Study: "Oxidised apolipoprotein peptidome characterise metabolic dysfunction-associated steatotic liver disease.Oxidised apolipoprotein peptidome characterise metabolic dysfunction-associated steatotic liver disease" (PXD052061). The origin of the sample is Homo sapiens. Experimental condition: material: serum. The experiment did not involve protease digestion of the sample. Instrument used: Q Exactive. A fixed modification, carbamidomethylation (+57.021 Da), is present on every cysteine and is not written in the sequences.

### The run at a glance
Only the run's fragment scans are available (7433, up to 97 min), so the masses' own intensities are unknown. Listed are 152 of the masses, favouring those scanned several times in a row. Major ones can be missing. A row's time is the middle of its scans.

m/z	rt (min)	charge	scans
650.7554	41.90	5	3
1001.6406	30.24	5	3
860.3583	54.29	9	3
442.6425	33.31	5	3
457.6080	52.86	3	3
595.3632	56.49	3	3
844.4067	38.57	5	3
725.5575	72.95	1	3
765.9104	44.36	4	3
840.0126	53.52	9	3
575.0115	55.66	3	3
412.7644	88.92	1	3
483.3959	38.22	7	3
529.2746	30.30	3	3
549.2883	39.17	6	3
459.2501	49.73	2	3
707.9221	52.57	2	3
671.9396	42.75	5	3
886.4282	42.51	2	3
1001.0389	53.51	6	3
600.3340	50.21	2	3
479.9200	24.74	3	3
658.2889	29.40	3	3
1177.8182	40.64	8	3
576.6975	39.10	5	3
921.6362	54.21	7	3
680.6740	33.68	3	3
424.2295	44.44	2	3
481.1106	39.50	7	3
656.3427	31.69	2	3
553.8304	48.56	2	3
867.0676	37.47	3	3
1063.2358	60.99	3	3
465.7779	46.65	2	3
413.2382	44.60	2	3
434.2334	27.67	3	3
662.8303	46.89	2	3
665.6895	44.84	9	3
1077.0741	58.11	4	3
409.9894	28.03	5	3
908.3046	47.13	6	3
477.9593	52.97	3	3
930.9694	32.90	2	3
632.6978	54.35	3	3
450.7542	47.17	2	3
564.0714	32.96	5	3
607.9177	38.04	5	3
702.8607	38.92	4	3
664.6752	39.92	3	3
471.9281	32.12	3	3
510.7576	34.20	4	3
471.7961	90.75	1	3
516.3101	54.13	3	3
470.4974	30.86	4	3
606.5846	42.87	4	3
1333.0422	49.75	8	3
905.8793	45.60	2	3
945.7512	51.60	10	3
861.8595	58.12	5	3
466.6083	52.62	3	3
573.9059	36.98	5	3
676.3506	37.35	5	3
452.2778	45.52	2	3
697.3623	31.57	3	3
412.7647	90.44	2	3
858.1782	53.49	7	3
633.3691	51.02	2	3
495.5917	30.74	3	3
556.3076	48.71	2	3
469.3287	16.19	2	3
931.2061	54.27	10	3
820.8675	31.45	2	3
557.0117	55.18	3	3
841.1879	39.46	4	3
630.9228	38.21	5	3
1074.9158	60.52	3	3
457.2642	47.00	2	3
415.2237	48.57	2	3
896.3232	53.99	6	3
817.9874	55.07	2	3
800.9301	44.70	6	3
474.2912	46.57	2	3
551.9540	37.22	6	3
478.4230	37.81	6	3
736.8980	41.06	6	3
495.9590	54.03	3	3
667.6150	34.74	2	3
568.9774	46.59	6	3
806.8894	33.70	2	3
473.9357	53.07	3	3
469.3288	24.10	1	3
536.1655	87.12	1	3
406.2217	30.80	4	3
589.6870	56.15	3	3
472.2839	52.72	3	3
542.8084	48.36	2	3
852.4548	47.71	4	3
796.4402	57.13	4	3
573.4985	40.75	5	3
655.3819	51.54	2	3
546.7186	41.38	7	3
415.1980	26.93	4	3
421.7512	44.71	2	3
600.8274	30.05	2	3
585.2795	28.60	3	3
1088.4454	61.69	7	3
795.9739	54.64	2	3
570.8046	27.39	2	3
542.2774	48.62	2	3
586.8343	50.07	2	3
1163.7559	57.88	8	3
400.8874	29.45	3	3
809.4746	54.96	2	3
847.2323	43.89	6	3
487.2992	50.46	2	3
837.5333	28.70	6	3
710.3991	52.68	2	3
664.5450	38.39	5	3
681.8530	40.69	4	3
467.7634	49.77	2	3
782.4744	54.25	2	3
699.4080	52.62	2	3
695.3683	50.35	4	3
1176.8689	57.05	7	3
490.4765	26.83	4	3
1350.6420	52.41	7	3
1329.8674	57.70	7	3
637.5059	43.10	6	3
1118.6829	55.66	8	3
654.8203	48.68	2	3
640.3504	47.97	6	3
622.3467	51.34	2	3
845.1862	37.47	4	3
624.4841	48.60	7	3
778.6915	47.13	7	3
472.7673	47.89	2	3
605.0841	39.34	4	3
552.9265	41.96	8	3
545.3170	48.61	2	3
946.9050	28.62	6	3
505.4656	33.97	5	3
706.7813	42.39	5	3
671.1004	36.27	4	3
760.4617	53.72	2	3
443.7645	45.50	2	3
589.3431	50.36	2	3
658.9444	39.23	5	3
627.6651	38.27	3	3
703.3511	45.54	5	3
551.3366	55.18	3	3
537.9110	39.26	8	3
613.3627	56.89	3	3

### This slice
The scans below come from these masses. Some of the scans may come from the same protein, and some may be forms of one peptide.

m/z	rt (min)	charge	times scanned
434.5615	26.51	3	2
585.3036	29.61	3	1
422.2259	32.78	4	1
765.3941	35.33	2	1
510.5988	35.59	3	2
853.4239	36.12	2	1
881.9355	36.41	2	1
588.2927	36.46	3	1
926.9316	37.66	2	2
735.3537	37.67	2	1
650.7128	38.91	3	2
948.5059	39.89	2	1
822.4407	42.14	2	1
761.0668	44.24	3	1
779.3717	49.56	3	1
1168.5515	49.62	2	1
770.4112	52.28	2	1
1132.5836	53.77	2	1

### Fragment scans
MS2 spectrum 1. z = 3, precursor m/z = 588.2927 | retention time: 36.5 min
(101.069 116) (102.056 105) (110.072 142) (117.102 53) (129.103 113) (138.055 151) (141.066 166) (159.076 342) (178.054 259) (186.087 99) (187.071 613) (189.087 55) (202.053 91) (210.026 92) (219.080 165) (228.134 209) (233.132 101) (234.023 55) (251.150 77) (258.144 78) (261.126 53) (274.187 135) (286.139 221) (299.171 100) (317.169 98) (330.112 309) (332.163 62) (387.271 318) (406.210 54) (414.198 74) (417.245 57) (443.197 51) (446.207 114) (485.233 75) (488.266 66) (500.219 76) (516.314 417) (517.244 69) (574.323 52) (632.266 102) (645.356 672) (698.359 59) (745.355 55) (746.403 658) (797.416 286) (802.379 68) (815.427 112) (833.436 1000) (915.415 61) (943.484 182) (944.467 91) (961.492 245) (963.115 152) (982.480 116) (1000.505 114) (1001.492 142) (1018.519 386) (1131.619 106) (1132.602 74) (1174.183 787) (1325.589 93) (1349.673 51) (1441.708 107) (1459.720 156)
Call: GEVQAM[Oxidation]LGQSTEELRV
Confidence in the match: 0.99
Source protein: Apolipoprotein E (APOE, P02649)
Ions assigned: 274.187 y2; 387.271 y3; 516.314 y4; 645.356 y5; 746.403 y6; 833.436 y7; 961.492 y8; 1018.519 y9; 1349.673 y12; 187.071 b2; 286.139 b3; 414.198 b4; 485.233 b5; 632.266 b6; 745.355 b7; 802.379 b8; 815.427 y7-H2O; 943.484 y8-H2O; 944.467 y8-NH3; 1000.505 y9-H2O; 1001.492 y9-NH3; 1459.720 y13-H2O; 159.076 a2; 258.144 a3; 186.087 int. GQ; 189.087 int. ST; 219.080 int. AM[Oxidation]; 228.134 int. VQ; 233.132 int. M[Oxidation]L-CO; 261.126 int. M[Oxidation]L; 299.171 int. VQA; 332.163 int. AM[Oxidation]L; 446.207 int. VQAM[Oxidation]; 102.056 immonium E

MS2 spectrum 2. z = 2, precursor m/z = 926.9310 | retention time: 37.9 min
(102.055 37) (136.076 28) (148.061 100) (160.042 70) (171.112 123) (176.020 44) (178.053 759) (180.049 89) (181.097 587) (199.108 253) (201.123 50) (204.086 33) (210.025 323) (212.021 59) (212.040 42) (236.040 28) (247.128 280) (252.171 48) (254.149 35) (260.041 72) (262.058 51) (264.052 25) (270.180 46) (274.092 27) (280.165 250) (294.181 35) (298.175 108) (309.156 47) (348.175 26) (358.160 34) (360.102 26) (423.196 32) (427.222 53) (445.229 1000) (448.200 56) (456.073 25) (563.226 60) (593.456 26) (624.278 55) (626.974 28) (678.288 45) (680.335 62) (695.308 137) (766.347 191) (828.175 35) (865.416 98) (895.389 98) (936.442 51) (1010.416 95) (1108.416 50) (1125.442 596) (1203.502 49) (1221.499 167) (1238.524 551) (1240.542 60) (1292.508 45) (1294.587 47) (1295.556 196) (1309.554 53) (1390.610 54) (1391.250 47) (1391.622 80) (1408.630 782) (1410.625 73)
Call: AVPPNNSNAAEDDLPTVE
Confidence in the match: 0.99
Source protein: Coagulation factor XIII A chain (F13A1, P00488)
Ions assigned: 148.061 y1; 247.128 y2; 348.175 y3; 445.229 y4; 171.112 b2; 680.335 b7; 865.416 b9; 936.442 b10; 1295.556 b13; 1408.630 b14; 427.222 y4-H2O; 1390.610 b14-H2O; 280.165 int. PTV-H2O; 294.181 int. VPP; 298.175 int. PTV; 309.156 int. PPN; 360.102 int. EDD; 423.196 int. PPNN; 102.055 immonium E; 1391.622 b14-H2O iso1

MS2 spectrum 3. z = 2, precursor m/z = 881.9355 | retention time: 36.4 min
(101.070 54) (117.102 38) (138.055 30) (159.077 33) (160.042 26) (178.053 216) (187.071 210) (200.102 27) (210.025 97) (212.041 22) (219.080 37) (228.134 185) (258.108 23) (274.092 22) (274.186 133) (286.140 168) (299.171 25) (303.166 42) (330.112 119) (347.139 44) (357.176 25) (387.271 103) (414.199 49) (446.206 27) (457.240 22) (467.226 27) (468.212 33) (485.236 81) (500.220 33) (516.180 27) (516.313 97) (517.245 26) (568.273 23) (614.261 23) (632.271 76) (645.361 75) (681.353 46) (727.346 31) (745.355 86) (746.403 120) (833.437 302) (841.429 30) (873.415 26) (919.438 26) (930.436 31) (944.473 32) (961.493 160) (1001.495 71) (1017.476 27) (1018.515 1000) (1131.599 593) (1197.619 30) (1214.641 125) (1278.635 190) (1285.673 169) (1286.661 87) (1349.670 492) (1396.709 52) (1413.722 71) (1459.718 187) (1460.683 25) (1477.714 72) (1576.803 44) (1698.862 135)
Same neutral mass as scan 1, at another charge and at about the same time. The peaks in common include that scan's y3, y4, y5, y6, y7, y8, y9 and y12.
Call: GEVQAM[Oxidation]LGQSTEELRV
Confidence in the match: 0.99
Source protein: Apolipoprotein E (APOE, P02649)
Ions assigned: 274.186 y2; 387.271 y3; 516.313 y4; 645.361 y5; 746.403 y6; 833.437 y7; 961.493 y8; 1018.515 y9; 1131.599 y10; 1278.635 y11; 1349.670 y12; 1576.803 y14; 187.071 b2; 286.140 b3; 414.199 b4; 485.236 b5; 632.271 b6; 745.355 b7; 930.436 b9; 1017.476 b10; 944.473 y8-NH3; 1001.495 y9-NH3; 1214.641 y11-CH4SO; 1285.673 y12-CH4SO; 1459.718 y13-H2O; 467.226 b5-H2O; 468.212 b5-NH3; 568.273 b6-CH4SO; 614.261 b6-H2O; 681.353 b7-CH4SO; 727.346 b7-H2O; 159.077 a2; 457.240 a5; 873.415 precursor-NH3(2+); 200.102 int. QA; 219.080 int. AM[Oxidation]; 228.134 int. VQ; 299.171 int. VQA; 347.139 int. QAM[Oxidation]; 357.176 int. EVQ; 446.206 int. VQAM[Oxidation]; 101.070 immonium Q

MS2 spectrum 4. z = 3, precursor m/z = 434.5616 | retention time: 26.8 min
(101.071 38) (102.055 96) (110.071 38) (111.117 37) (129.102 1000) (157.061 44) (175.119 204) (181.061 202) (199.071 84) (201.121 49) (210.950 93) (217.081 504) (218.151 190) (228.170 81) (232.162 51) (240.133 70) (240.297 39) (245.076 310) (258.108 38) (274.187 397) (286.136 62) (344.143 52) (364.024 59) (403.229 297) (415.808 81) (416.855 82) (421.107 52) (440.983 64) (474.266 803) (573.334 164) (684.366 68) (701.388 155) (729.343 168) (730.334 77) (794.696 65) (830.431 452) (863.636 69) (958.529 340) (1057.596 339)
Call: DEVKEQVAEVR
Confidence in the match: 0.99
Source protein: Apolipoprotein E (APOE, P02649)
Ions assigned: 175.119 y1; 274.187 y2; 403.229 y3; 474.266 y4; 573.334 y5; 701.388 y6; 830.431 y7; 958.529 y8; 1057.596 y9; 245.076 b2; 344.143 b3; 729.343 b6; 684.366 y6-NH3; 217.081 a2; 228.170 int. VK; 258.108 int. EQ; 101.071 immonium Q; 102.055 immonium E

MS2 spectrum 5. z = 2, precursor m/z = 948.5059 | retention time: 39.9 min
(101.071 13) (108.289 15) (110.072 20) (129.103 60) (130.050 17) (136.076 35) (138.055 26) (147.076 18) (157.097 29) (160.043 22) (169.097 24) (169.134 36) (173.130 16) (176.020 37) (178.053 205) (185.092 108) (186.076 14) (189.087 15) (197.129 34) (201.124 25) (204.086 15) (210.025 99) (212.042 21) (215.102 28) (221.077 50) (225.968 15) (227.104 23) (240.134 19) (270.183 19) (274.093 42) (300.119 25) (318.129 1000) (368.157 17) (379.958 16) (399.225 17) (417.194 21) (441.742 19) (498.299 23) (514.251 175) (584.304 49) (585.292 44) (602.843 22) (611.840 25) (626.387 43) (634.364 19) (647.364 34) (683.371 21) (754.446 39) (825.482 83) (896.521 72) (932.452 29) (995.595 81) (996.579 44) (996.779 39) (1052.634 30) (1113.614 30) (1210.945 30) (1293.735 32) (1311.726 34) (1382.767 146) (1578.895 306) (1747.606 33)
Call: GLVEKVQAAVGTSAAPVPSD
Confidence in the match: 0.99
Source protein: Apolipoprotein E (APOE, P02649)
Ions assigned: 221.077 y2; 318.129 y3; 417.194 y4; 514.251 y5; 585.292 y6; 270.183 b3; 399.225 b4; 626.387 b6; 754.446 b7; 825.482 b8; 896.521 b9; 995.595 b10; 498.299 b10(2+); 1311.726 b14; 1382.767 b15; 1578.895 b17; 300.119 y3-H2O; 611.840 b13-H2O(2+); 1293.735 b14-H2O; 647.364 b14-H2O(2+); 683.371 b15-NH3(2+); 129.103 int. VG-CO; 157.097 int. VG; 169.097 int. AP; 169.134 int. PV-CO; 185.092 int. PS; 189.087 int. TS; 197.129 int. PV; 240.134 int. AAP; 101.071 immonium Q

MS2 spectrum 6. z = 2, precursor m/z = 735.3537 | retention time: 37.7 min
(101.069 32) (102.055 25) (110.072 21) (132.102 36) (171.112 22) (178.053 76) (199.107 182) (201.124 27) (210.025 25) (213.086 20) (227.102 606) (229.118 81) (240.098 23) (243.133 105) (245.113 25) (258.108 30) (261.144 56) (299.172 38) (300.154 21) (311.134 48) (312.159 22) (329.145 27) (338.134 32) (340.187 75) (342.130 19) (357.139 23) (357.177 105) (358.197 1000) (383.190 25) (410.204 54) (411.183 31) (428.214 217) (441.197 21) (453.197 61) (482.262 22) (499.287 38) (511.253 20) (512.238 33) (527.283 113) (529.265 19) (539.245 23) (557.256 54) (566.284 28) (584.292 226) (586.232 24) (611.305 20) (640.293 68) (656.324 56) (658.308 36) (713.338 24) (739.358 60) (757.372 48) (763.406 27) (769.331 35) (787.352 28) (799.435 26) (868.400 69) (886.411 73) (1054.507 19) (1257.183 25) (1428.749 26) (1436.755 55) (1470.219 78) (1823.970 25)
Call: VEQAVETEPEPEL
Confidence in the match: 0.99
Source protein: Apolipoprotein E (APOE, P02649)
Ions assigned: 132.102 y1; 261.144 y2; 358.197 y3; 584.292 y5; 713.338 y6; 229.118 b2; 357.177 b3; 428.214 b4; 527.283 b5; 656.324 b6; 757.372 b7; 886.411 b8; 243.133 y2-H2O; 340.187 y3-H2O; 566.284 y5-H2O; 410.204 b4-H2O; 411.183 b4-NH3; 739.358 b7-H2O; 868.400 b8-H2O; 201.124 a2; 499.287 a5; 171.112 int. AV; 199.107 int. EP-CO; 227.102 int. EP; 240.098 int. EQ-H2O; 258.108 int. EQ; 299.172 int. QAV; 300.154 int. AVE; 311.134 int. EQA-H2O; 329.145 int. EQA; 453.197 int. EPEP; 102.055 immonium E

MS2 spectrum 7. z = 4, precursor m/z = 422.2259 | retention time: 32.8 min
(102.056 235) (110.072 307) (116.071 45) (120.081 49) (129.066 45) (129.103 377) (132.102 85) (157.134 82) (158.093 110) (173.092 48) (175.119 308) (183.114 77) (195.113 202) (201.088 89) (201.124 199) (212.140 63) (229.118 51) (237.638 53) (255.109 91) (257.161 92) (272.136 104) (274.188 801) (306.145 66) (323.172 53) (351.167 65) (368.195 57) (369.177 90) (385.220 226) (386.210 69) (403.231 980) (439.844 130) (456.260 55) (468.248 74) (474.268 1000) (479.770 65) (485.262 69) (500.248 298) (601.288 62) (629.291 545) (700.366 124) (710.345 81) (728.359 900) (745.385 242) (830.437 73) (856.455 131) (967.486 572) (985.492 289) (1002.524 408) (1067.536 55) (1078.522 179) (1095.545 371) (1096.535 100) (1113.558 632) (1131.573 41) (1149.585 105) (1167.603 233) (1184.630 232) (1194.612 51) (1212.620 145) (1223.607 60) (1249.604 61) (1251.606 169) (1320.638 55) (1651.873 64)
Relative to scan 4, this peptide measures about 384.21 Da heavier. Recurring here: that scan's y1, y2, y3, y4 and y7. Moved by the same mass: that scan's b2 to 629.291 (b5 here), b3 to 728.359 (b6 here), b6 to 1113.558 (b9 here).
Call: DRLDEVKEQVAEVR
Confidence in the match: 0.99
Source protein: Apolipoprotein E (APOE, P02649)
Ions assigned: 175.119 y1; 274.188 y2; 403.231 y3; 474.268 y4; 237.638 y4(2+); 830.437 y7; 479.770 y8(2+); 272.136 b2; 385.220 b3; 500.248 b4; 629.291 b5; 728.359 b6; 856.455 b7; 985.492 b8; 1113.558 b9; 1212.620 b10; 158.093 y1-NH3; 257.161 y2-NH3; 456.260 y4-H2O; 255.109 b2-NH3; 368.195 b3-NH3; 306.145 b5-H2O(2+); 710.345 b6-H2O; 967.486 b8-H2O; 1095.545 b9-H2O; 1096.535 b9-NH3; 1194.612 b10-H2O; 700.366 a6; 1184.630 a10; 173.092 int. AE-CO; 201.088 int. AE; 201.124 int. LD-CO; 229.118 int. LD; 102.056 immonium E

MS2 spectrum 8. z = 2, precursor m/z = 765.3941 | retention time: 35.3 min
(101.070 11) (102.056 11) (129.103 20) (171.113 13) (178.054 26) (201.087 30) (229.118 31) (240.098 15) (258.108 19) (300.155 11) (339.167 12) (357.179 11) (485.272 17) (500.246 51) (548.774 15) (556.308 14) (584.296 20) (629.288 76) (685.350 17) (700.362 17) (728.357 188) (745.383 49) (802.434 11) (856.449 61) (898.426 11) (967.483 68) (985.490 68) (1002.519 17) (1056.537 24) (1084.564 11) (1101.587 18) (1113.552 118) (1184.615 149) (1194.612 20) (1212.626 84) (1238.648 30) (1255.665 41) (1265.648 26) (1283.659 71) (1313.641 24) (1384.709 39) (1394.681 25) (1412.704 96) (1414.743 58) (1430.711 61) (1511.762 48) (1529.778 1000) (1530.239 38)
Compared with scan 7, this peptide measures about 156.10 Da lighter. Shared peaks include that scan's b4, b5, b6, b7, b8, b9 and b10.
Call: DRLDEVKEQVAEV
Confidence in the match: 0.99
Source protein: Apolipoprotein E (APOE, P02649)
Ions assigned: 802.434 y7; 1414.743 y12; 500.246 b4; 629.288 b5; 728.357 b6; 856.449 b7; 985.490 b8; 1113.552 b9; 1212.626 b10; 1283.659 b11; 1412.704 b12; 229.118 y2-H2O; 300.155 y3-H2O; 967.483 b8-H2O; 548.774 b9-NH3(2+); 1194.612 b10-H2O; 1265.648 b11-H2O; 1394.681 b12-H2O; 700.362 a6; 1255.665 a11; 1384.709 a12; 1529.778 precursor; 339.167 int. EQV-H2O; 357.179 int. EQV; 485.272 int. VKEQ; 101.070 immonium Q; 102.056 immonium E

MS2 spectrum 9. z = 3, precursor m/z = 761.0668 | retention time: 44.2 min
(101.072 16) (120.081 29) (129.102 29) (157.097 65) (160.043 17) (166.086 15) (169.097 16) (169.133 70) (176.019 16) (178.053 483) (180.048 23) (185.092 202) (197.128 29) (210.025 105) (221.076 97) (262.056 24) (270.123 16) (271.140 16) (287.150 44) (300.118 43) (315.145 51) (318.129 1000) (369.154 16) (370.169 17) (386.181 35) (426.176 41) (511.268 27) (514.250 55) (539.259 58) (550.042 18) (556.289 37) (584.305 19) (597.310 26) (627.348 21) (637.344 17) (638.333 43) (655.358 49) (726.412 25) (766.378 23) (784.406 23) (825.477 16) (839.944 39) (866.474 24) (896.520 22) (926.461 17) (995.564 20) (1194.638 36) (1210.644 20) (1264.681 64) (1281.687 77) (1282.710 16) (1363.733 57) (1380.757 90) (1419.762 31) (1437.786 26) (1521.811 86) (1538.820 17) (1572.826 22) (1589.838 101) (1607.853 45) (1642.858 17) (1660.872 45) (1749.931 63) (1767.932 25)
Against scan 5, the neutral mass is about 385.18 Da heavier. Shared peaks include that scan's y2, y3 and y5. Moved by the same mass: scan 5's b3 to 655.358 (b6 here), b4 to 784.406 (b7 here), b8 to 1210.644 (b11 here), b9 to 1281.687 (b12 here), b10 to 1380.757 (b13 here).
Call: QWAGLVEKVQAAVGTSAAPVPSD
Confidence in the match: 0.99
Source protein: Apolipoprotein E (APOE, P02649)
Ions assigned: 221.076 y2; 318.129 y3; 514.250 y5; 315.145 b2; 386.181 b3; 556.289 b5; 655.358 b6; 784.406 b7; 1210.644 b11; 1281.687 b12; 1380.757 b13; 1437.786 b14; 1538.820 b15; 1767.932 b18; 300.118 y3-H2O; 369.154 b3-NH3; 426.176 b4-NH3; 539.259 b5-NH3; 637.344 b6-H2O; 638.333 b6-NH3; 766.378 b7-H2O; 597.310 b11-NH3(2+); 1264.681 b12-NH3; 1363.733 b13-NH3; 1419.762 b14-H2O; 1521.811 b15-NH3; 1607.853 b16-H2O; 839.944 b17-H2O(2+); 1749.931 b18-H2O; 101.072 a1; 287.150 a2; 129.102 int. VG-CO; 157.097 int. VG; 169.097 int. AP; 169.133 int. PV-CO; 185.092 int. PS; 197.128 int. PV; 271.140 int. QAA

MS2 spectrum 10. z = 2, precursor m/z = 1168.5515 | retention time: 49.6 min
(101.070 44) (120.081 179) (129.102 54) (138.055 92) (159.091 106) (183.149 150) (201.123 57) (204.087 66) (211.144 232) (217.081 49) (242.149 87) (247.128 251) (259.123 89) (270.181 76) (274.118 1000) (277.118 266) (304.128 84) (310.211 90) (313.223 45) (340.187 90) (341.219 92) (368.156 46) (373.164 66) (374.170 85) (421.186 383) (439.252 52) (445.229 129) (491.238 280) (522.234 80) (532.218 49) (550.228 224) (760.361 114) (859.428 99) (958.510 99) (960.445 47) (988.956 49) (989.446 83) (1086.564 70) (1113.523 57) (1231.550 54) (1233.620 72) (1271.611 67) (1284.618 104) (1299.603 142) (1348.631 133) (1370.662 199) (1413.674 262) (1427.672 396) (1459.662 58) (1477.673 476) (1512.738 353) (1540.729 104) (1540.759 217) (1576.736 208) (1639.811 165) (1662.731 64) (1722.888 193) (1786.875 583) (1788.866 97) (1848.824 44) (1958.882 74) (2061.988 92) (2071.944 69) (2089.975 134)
Call: SWFEPLVEDM[Oxidation]QRQWAGLVE
Confidence in the match: 0.99
Source protein: Apolipoprotein E (APOE, P02649)
Ions assigned: 247.128 y2; 958.510 y8; 1086.564 y9; 1348.631 y11; 1477.673 y12; 1576.736 y13; 1786.875 y15; 274.118 b2; 421.186 b3; 550.228 b4; 760.361 b6; 859.428 b7; 1662.731 b13; 1848.824 b14; 960.445 b15(2+); 988.956 b16(2+); 2089.975 b17; 1413.674 y12-CH4SO; 1459.662 y12-H2O; 1512.738 y13-CH4SO; 532.218 b4-H2O; 1958.882 b16-H2O; 2071.944 b17-H2O; 522.234 a4; 2061.988 a17; 183.149 int. PL-CO; 211.144 int. PL; 242.149 int. AGL; 270.181 int. GLV; 277.118 int. FE; 310.211 int. PLV; 340.187 int. EPL; 341.219 int. AGLV; 374.170 int. FEP; 439.252 int. EPLV; 101.070 immonium Q; 120.081 immonium F; 159.091 immonium W

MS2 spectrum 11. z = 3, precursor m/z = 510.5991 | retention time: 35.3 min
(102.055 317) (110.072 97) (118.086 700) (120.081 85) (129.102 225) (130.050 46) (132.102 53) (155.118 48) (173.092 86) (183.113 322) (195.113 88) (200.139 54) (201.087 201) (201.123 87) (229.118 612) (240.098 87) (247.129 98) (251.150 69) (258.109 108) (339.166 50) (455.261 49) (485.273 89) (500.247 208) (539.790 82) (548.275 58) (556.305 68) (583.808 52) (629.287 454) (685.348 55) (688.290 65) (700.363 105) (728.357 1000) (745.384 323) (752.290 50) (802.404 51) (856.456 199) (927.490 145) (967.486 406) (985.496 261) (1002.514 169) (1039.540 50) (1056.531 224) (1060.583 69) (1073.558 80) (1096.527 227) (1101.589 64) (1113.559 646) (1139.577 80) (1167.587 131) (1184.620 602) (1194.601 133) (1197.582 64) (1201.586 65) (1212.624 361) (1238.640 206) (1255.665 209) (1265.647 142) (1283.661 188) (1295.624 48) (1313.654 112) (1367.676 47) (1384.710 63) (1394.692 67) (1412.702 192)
Same neutral mass as scan 8, in a different charge state and at about the same time. Recurring here: scan 8's b5, b6, b7, b8, b9, b10, b11 and b12.
Call: DRLDEVKEQVAEV
Confidence in the match: 0.99
Source protein: Apolipoprotein E (APOE, P02649)
Ions assigned: 118.086 y1; 247.129 y2; 500.247 b4; 629.287 b5; 728.357 b6; 856.456 b7; 985.496 b8; 1113.559 b9; 1212.624 b10; 1283.661 b11; 1412.702 b12; 229.118 y2-H2O; 967.486 b8-H2O; 1096.527 b9-NH3; 548.275 b9-H2O(2+); 1265.647 b11-H2O; 1394.692 b12-H2O; 700.363 a6; 1255.665 a11; 1384.710 a12; 173.092 int. AE-CO; 201.087 int. AE; 240.098 int. EQ-H2O; 258.109 int. EQ; 485.273 int. VKEQ; 102.055 immonium E

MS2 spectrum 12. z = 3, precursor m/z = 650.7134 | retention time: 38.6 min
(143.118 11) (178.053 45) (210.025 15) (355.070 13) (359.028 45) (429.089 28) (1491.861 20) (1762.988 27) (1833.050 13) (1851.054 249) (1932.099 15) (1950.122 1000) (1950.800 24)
Call: GLSAIRERLGPLVEQGRV
Confidence in the match: 0.60
Source protein: Apolipoprotein E (APOE, P02649), if the peptide is right
Ions assigned: 1491.861 b14; 1833.050 b17; 1762.988 y16-NH3; 143.118 a2; 1950.122 precursor

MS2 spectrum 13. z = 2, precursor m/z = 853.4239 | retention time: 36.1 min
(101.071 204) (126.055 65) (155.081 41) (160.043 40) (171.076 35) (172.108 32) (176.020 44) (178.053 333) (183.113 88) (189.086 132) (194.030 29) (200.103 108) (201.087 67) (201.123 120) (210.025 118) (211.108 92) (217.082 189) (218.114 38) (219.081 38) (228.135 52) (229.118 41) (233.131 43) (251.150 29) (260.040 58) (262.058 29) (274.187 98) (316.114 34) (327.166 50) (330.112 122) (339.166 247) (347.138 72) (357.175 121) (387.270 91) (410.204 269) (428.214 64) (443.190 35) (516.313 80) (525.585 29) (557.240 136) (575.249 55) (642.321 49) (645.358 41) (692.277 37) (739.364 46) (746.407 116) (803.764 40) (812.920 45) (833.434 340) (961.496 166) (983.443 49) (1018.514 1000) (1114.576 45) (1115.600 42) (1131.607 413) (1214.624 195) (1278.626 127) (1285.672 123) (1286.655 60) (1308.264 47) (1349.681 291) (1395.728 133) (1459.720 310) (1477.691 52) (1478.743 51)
Against scan 1, this peptide measures about 57.02 Da lighter. Recurring here: that scan's y3, y4, y5, y6, y7, y8, y9 and y12. Moved by the same mass: that scan's b3 to 229.118 (b2 here), b4 to 357.175 (b3 here), b5 to 428.214 (b4 here), b6 to 575.249 (b5 here).
Call: EVQAM[Oxidation]LGQSTEELRV
Confidence in the match: 0.99
Source protein: Apolipoprotein E (APOE, P02649)
Ions assigned: 274.187 y2; 387.270 y3; 516.313 y4; 645.358 y5; 746.407 y6; 833.434 y7; 961.496 y8; 1018.514 y9; 1131.607 y10; 1278.626 y11; 1349.681 y12; 739.364 y13(2+); 229.118 b2; 357.175 b3; 428.214 b4; 575.249 b5; 1114.576 y10-NH3; 1285.672 y12-CH4SO; 1459.720 y13-H2O; 211.108 b2-H2O; 339.166 b3-H2O; 410.204 b4-H2O; 557.240 b5-H2O; 201.123 a2; 171.076 int. ST-H2O; 172.108 int. QA-CO; 189.086 int. ST; 200.103 int. QA; 219.081 int. AM[Oxidation]; 228.135 int. VQ; 347.138 int. QAM[Oxidation]; 101.071 immonium Q

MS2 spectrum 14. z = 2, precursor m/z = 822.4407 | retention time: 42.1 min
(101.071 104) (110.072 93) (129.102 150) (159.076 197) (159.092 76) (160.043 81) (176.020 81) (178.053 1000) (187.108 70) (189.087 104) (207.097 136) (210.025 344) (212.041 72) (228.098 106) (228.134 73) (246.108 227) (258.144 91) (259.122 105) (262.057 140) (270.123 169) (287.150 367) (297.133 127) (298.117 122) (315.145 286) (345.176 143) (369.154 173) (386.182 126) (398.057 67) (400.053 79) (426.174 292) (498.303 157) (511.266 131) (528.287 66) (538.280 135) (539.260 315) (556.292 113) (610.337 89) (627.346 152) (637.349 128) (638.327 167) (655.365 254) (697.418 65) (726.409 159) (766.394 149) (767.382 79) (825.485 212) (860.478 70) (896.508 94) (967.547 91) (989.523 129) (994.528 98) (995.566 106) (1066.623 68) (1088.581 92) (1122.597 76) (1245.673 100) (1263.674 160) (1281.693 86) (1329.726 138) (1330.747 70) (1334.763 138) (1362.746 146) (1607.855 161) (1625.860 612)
Against scan 9, the neutral mass is about 637.31 Da lighter. Shared peaks include that scan's b2, b3, b5, b6 and b12.
Call: QWAGLVEKVQAAVGTS
Confidence in the match: 0.90
Source protein: Apolipoprotein E (APOE, P02649)
Ions assigned: 207.097 y2; 860.478 y9; 989.523 y10; 1088.581 y11; 1329.726 y14; 315.145 b2; 386.182 b3; 556.292 b5; 655.365 b6; 1281.693 b12; 189.087 y2-H2O; 246.108 y3-H2O; 345.176 y4-H2O; 297.133 b2-H2O; 298.117 b2-NH3; 369.154 b3-NH3; 426.174 b4-NH3; 538.280 b5-H2O; 539.260 b5-NH3; 637.349 b6-H2O; 638.327 b6-NH3; 766.394 b7-H2O; 767.382 b7-NH3; 994.528 b9-NH3; 1122.597 b10-NH3; 1263.674 b12-H2O; 1362.746 b13-H2O; 101.071 a1; 287.150 a2; 159.076 int. GT; 228.134 int. VQ; 258.144 int. EK; 159.092 immonium W

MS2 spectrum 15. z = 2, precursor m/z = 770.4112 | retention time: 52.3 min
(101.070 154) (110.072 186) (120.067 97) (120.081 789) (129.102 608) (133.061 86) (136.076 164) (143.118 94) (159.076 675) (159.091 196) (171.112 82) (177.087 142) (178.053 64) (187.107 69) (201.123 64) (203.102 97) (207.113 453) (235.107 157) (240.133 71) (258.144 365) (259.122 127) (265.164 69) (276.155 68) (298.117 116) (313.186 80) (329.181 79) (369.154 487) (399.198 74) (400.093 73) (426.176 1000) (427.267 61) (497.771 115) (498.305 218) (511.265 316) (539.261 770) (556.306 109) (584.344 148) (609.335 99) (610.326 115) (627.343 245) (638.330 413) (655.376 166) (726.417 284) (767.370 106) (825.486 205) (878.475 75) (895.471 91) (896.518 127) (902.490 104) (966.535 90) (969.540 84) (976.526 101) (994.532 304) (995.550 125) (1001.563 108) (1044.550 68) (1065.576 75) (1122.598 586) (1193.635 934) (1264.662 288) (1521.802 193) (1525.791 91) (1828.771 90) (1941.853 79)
Call: [Gln->pyro-Glu]-QWAGLVEKVQAAVGT
Confidence in the match: 0.99
Source protein: Apolipoprotein E (APOE, P02649)
Ions assigned: 120.067 y1; 177.087 y2; 276.155 y3; 902.490 y9; 1001.563 y10; 298.117 b2; 369.154 b3; 426.176 b4; 539.261 b5; 638.330 b6; 767.370 b7; 895.471 b8; 994.532 b9; 497.771 b9(2+); 1122.598 b10; 1193.635 b11; 1264.662 b12; 159.076 y2-H2O; 258.144 y3-H2O; 329.181 y4-H2O; 627.343 y7-H2O; 976.526 b9-H2O; 511.265 a5; 966.535 a9; 143.118 int. GL-CO; 171.112 int. GL; 427.267 int. KVQA; 101.070 immonium Q; 159.091 immonium W

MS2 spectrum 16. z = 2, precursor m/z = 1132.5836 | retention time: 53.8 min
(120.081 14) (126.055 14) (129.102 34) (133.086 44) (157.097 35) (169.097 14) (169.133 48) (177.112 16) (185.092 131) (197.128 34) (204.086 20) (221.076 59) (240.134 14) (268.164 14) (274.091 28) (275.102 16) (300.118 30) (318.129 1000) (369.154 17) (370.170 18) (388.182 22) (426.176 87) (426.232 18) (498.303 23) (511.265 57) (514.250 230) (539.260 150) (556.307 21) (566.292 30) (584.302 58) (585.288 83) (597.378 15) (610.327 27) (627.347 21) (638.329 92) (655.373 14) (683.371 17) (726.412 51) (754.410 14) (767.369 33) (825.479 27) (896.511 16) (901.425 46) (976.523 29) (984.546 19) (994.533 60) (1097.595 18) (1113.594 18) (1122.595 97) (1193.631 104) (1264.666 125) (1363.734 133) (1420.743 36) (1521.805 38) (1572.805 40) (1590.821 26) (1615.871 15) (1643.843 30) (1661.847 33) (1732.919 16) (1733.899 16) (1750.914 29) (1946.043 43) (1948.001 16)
Compared with scan 9, the neutral mass is about 17.03 Da lighter. The peaks in common include scan 9's y2, y3 and y5. Moved by the same mass: that scan's b3 to 369.154, b5 to 539.260, b6 to 638.329, b7 to 767.369, b11 to 1193.631.
Call: [Gln->pyro-Glu]-QWAGLVEKVQAAVGTSAAPVPSD
Confidence in the match: 0.99
Source protein: Apolipoprotein E (APOE, P02649)
Ions assigned: 221.076 y2; 318.129 y3; 514.250 y5; 585.288 y6; 901.425 y10; 369.154 b3; 426.176 b4; 539.260 b5; 638.329 b6; 767.369 b7; 994.533 b9; 1122.595 b10; 1193.631 b11; 1264.666 b12; 1363.734 b13; 1420.743 b14; 1521.805 b15; 1750.914 b18; 300.118 y3-H2O; 976.523 b9-H2O; 1590.821 b16-H2O; 1661.847 b17-H2O; 511.265 a5; 129.102 int. VG-CO; 157.097 int. VG; 169.097 int. AP; 169.133 int. PV-CO; 185.092 int. PS; 197.128 int. PV; 240.134 int. AAP; 268.164 int. APV

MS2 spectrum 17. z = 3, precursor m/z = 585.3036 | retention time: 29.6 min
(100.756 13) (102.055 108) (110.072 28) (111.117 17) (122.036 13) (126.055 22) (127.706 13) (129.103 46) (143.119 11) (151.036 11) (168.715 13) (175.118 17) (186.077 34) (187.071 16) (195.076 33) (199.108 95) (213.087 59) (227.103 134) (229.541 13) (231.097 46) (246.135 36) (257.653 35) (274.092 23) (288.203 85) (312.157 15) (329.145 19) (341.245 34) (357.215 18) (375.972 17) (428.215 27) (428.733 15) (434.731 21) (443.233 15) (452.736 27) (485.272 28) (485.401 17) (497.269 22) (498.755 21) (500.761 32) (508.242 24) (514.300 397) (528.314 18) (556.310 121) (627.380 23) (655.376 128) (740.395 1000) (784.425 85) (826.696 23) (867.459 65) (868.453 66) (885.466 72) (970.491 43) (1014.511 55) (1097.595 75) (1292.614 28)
Call: KVEQAVETEPEPELR
Confidence in the match: 0.99
Source protein: Apolipoprotein E (APOE, P02649)
Ions assigned: 175.118 y1; 288.203 y2; 514.300 y4; 257.653 y4(2+); 740.395 y6; 970.491 y8; 357.215 b3; 485.272 b4; 556.310 b5; 655.376 b6; 784.425 b7; 885.466 b8; 443.233 b8(2+); 1014.511 b9; 497.269 y4-NH3; 867.459 b8-H2O; 868.453 b8-NH3; 434.731 b8-NH3(2+); 498.755 b9-H2O(2+); 528.314 a5; 627.380 a6; 199.108 int. EP-CO; 213.087 int. ET-H2O; 227.103 int. EP; 231.097 int. ET; 329.145 int. EQA; 428.215 int. VEQA; 102.055 immonium E

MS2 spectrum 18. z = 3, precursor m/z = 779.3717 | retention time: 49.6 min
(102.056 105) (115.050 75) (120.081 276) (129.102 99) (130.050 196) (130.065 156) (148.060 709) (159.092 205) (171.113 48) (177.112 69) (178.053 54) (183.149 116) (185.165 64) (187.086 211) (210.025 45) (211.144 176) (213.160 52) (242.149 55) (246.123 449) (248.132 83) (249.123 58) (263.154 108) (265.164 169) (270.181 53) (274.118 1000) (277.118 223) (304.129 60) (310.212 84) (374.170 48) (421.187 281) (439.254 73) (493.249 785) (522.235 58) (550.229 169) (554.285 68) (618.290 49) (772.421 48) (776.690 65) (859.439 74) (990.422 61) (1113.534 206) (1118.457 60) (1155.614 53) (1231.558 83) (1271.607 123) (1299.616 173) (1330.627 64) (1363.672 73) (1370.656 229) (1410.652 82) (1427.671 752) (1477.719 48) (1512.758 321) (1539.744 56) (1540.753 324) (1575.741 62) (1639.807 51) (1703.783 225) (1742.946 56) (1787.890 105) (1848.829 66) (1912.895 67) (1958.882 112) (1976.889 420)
The same neutral mass as scan 10, at another charge and at about the same time. The peaks in common include scan 10's b2, b3, b4, b7 and b14.
Call: SWFEPLVEDM[Oxidation]QRQWAGLVE
Confidence in the match: 0.90
Source protein: Apolipoprotein E (APOE, P02649)
Ions assigned: 148.060 y1; 274.118 b2; 421.187 b3; 550.229 b4; 859.439 b7; 1848.829 b14; 1976.889 b16; 130.050 y1-H2O; 1330.627 y11-H2O; 1912.895 b16-CH4SO; 1958.882 b16-H2O; 246.123 a2; 522.235 a4; 242.149 int. AGL; 270.181 int. GLV; 310.212 int. PLV; 374.170 int. FEP; 439.254 int. EPLV; 554.285 int. PLVED; 102.056 immonium E; 120.081 immonium F; 159.092 immonium W

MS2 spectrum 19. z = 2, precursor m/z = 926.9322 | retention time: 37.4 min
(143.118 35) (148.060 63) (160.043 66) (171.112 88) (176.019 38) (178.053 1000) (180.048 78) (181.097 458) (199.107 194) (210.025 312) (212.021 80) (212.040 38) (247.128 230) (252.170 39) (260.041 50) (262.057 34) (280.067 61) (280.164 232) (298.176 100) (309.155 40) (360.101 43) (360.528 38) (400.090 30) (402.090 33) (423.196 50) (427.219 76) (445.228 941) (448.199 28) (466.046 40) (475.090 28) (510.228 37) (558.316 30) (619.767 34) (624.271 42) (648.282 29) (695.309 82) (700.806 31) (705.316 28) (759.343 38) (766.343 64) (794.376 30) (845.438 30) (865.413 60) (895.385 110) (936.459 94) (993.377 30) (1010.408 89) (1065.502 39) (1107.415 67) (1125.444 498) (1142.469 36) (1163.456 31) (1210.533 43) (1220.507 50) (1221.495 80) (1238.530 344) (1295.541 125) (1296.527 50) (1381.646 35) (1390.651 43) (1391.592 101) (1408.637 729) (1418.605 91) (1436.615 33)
The same precursor as scan 2. Shared peaks include that scan's b2, b9, b10, b13, b14, y1, y2 and y4.
Call: AVPPNNSNAAEDDLPTVE
Confidence in the match: 0.99
Source protein: Coagulation factor XIII A chain (F13A1, P00488)
Ions assigned: 148.060 y1; 247.128 y2; 445.228 y4; 558.316 y5; 171.112 b2; 794.376 b8; 865.413 b9; 936.459 b10; 1065.502 b11; 1295.541 b13; 1408.637 b14; 427.219 y4-H2O; 1391.592 b14-NH3; 143.118 a2; 280.164 int. PTV-H2O; 298.176 int. PTV; 309.155 int. PPN; 360.101 int. EDD; 423.196 int. PPNN; 510.228 int. PPNNS; 624.271 int. PPNNSN

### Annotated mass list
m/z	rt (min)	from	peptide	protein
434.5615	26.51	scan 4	DEVKEQVAEVR	APOE
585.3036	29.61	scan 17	KVEQAVETEPEPELR	APOE
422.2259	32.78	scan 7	DRLDEVKEQVAEVR	APOE
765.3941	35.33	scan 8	DRLDEVKEQVAEV	APOE
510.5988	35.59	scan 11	DRLDEVKEQVAEV	APOE
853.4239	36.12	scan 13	EVQAM[Oxidation]LGQSTEELRV	APOE
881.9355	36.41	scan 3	GEVQAM[Oxidation]LGQSTEELRV	APOE
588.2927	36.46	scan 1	GEVQAM[Oxidation]LGQSTEELRV	APOE
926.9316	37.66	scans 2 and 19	AVPPNNSNAAEDDLPTVE	F13A1
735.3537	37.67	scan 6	VEQAVETEPEPEL	APOE
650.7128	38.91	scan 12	GLSAIRERLGPLVEQGRV (uncertain)	APOE, if the peptide is right
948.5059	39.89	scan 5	GLVEKVQAAVGTSAAPVPSD	APOE
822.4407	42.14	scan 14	QWAGLVEKVQAAVGTS	APOE
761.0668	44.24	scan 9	QWAGLVEKVQAAVGTSAAPVPSD	APOE
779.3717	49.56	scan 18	SWFEPLVEDM[Oxidation]QRQWAGLVE	APOE
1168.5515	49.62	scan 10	SWFEPLVEDM[Oxidation]QRQWAGLVE	APOE
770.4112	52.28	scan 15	[Gln->pyro-Glu]-QWAGLVEKVQAAVGT	APOE
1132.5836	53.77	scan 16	[Gln->pyro-Glu]-QWAGLVEKVQAAVGTSAAPVPSD	APOE

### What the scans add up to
- Scans 1, 3, 4, 5, 6, 7, 8, 9, 10, 11, 13, 14, 15, 16, 17 and 18: 12 peptides of Apolipoprotein E (APOE, P02649). These scans cover residues 19-33, 138-153, 245-258 and 281-315 of its 317 residues. Scan 12 may belong here too.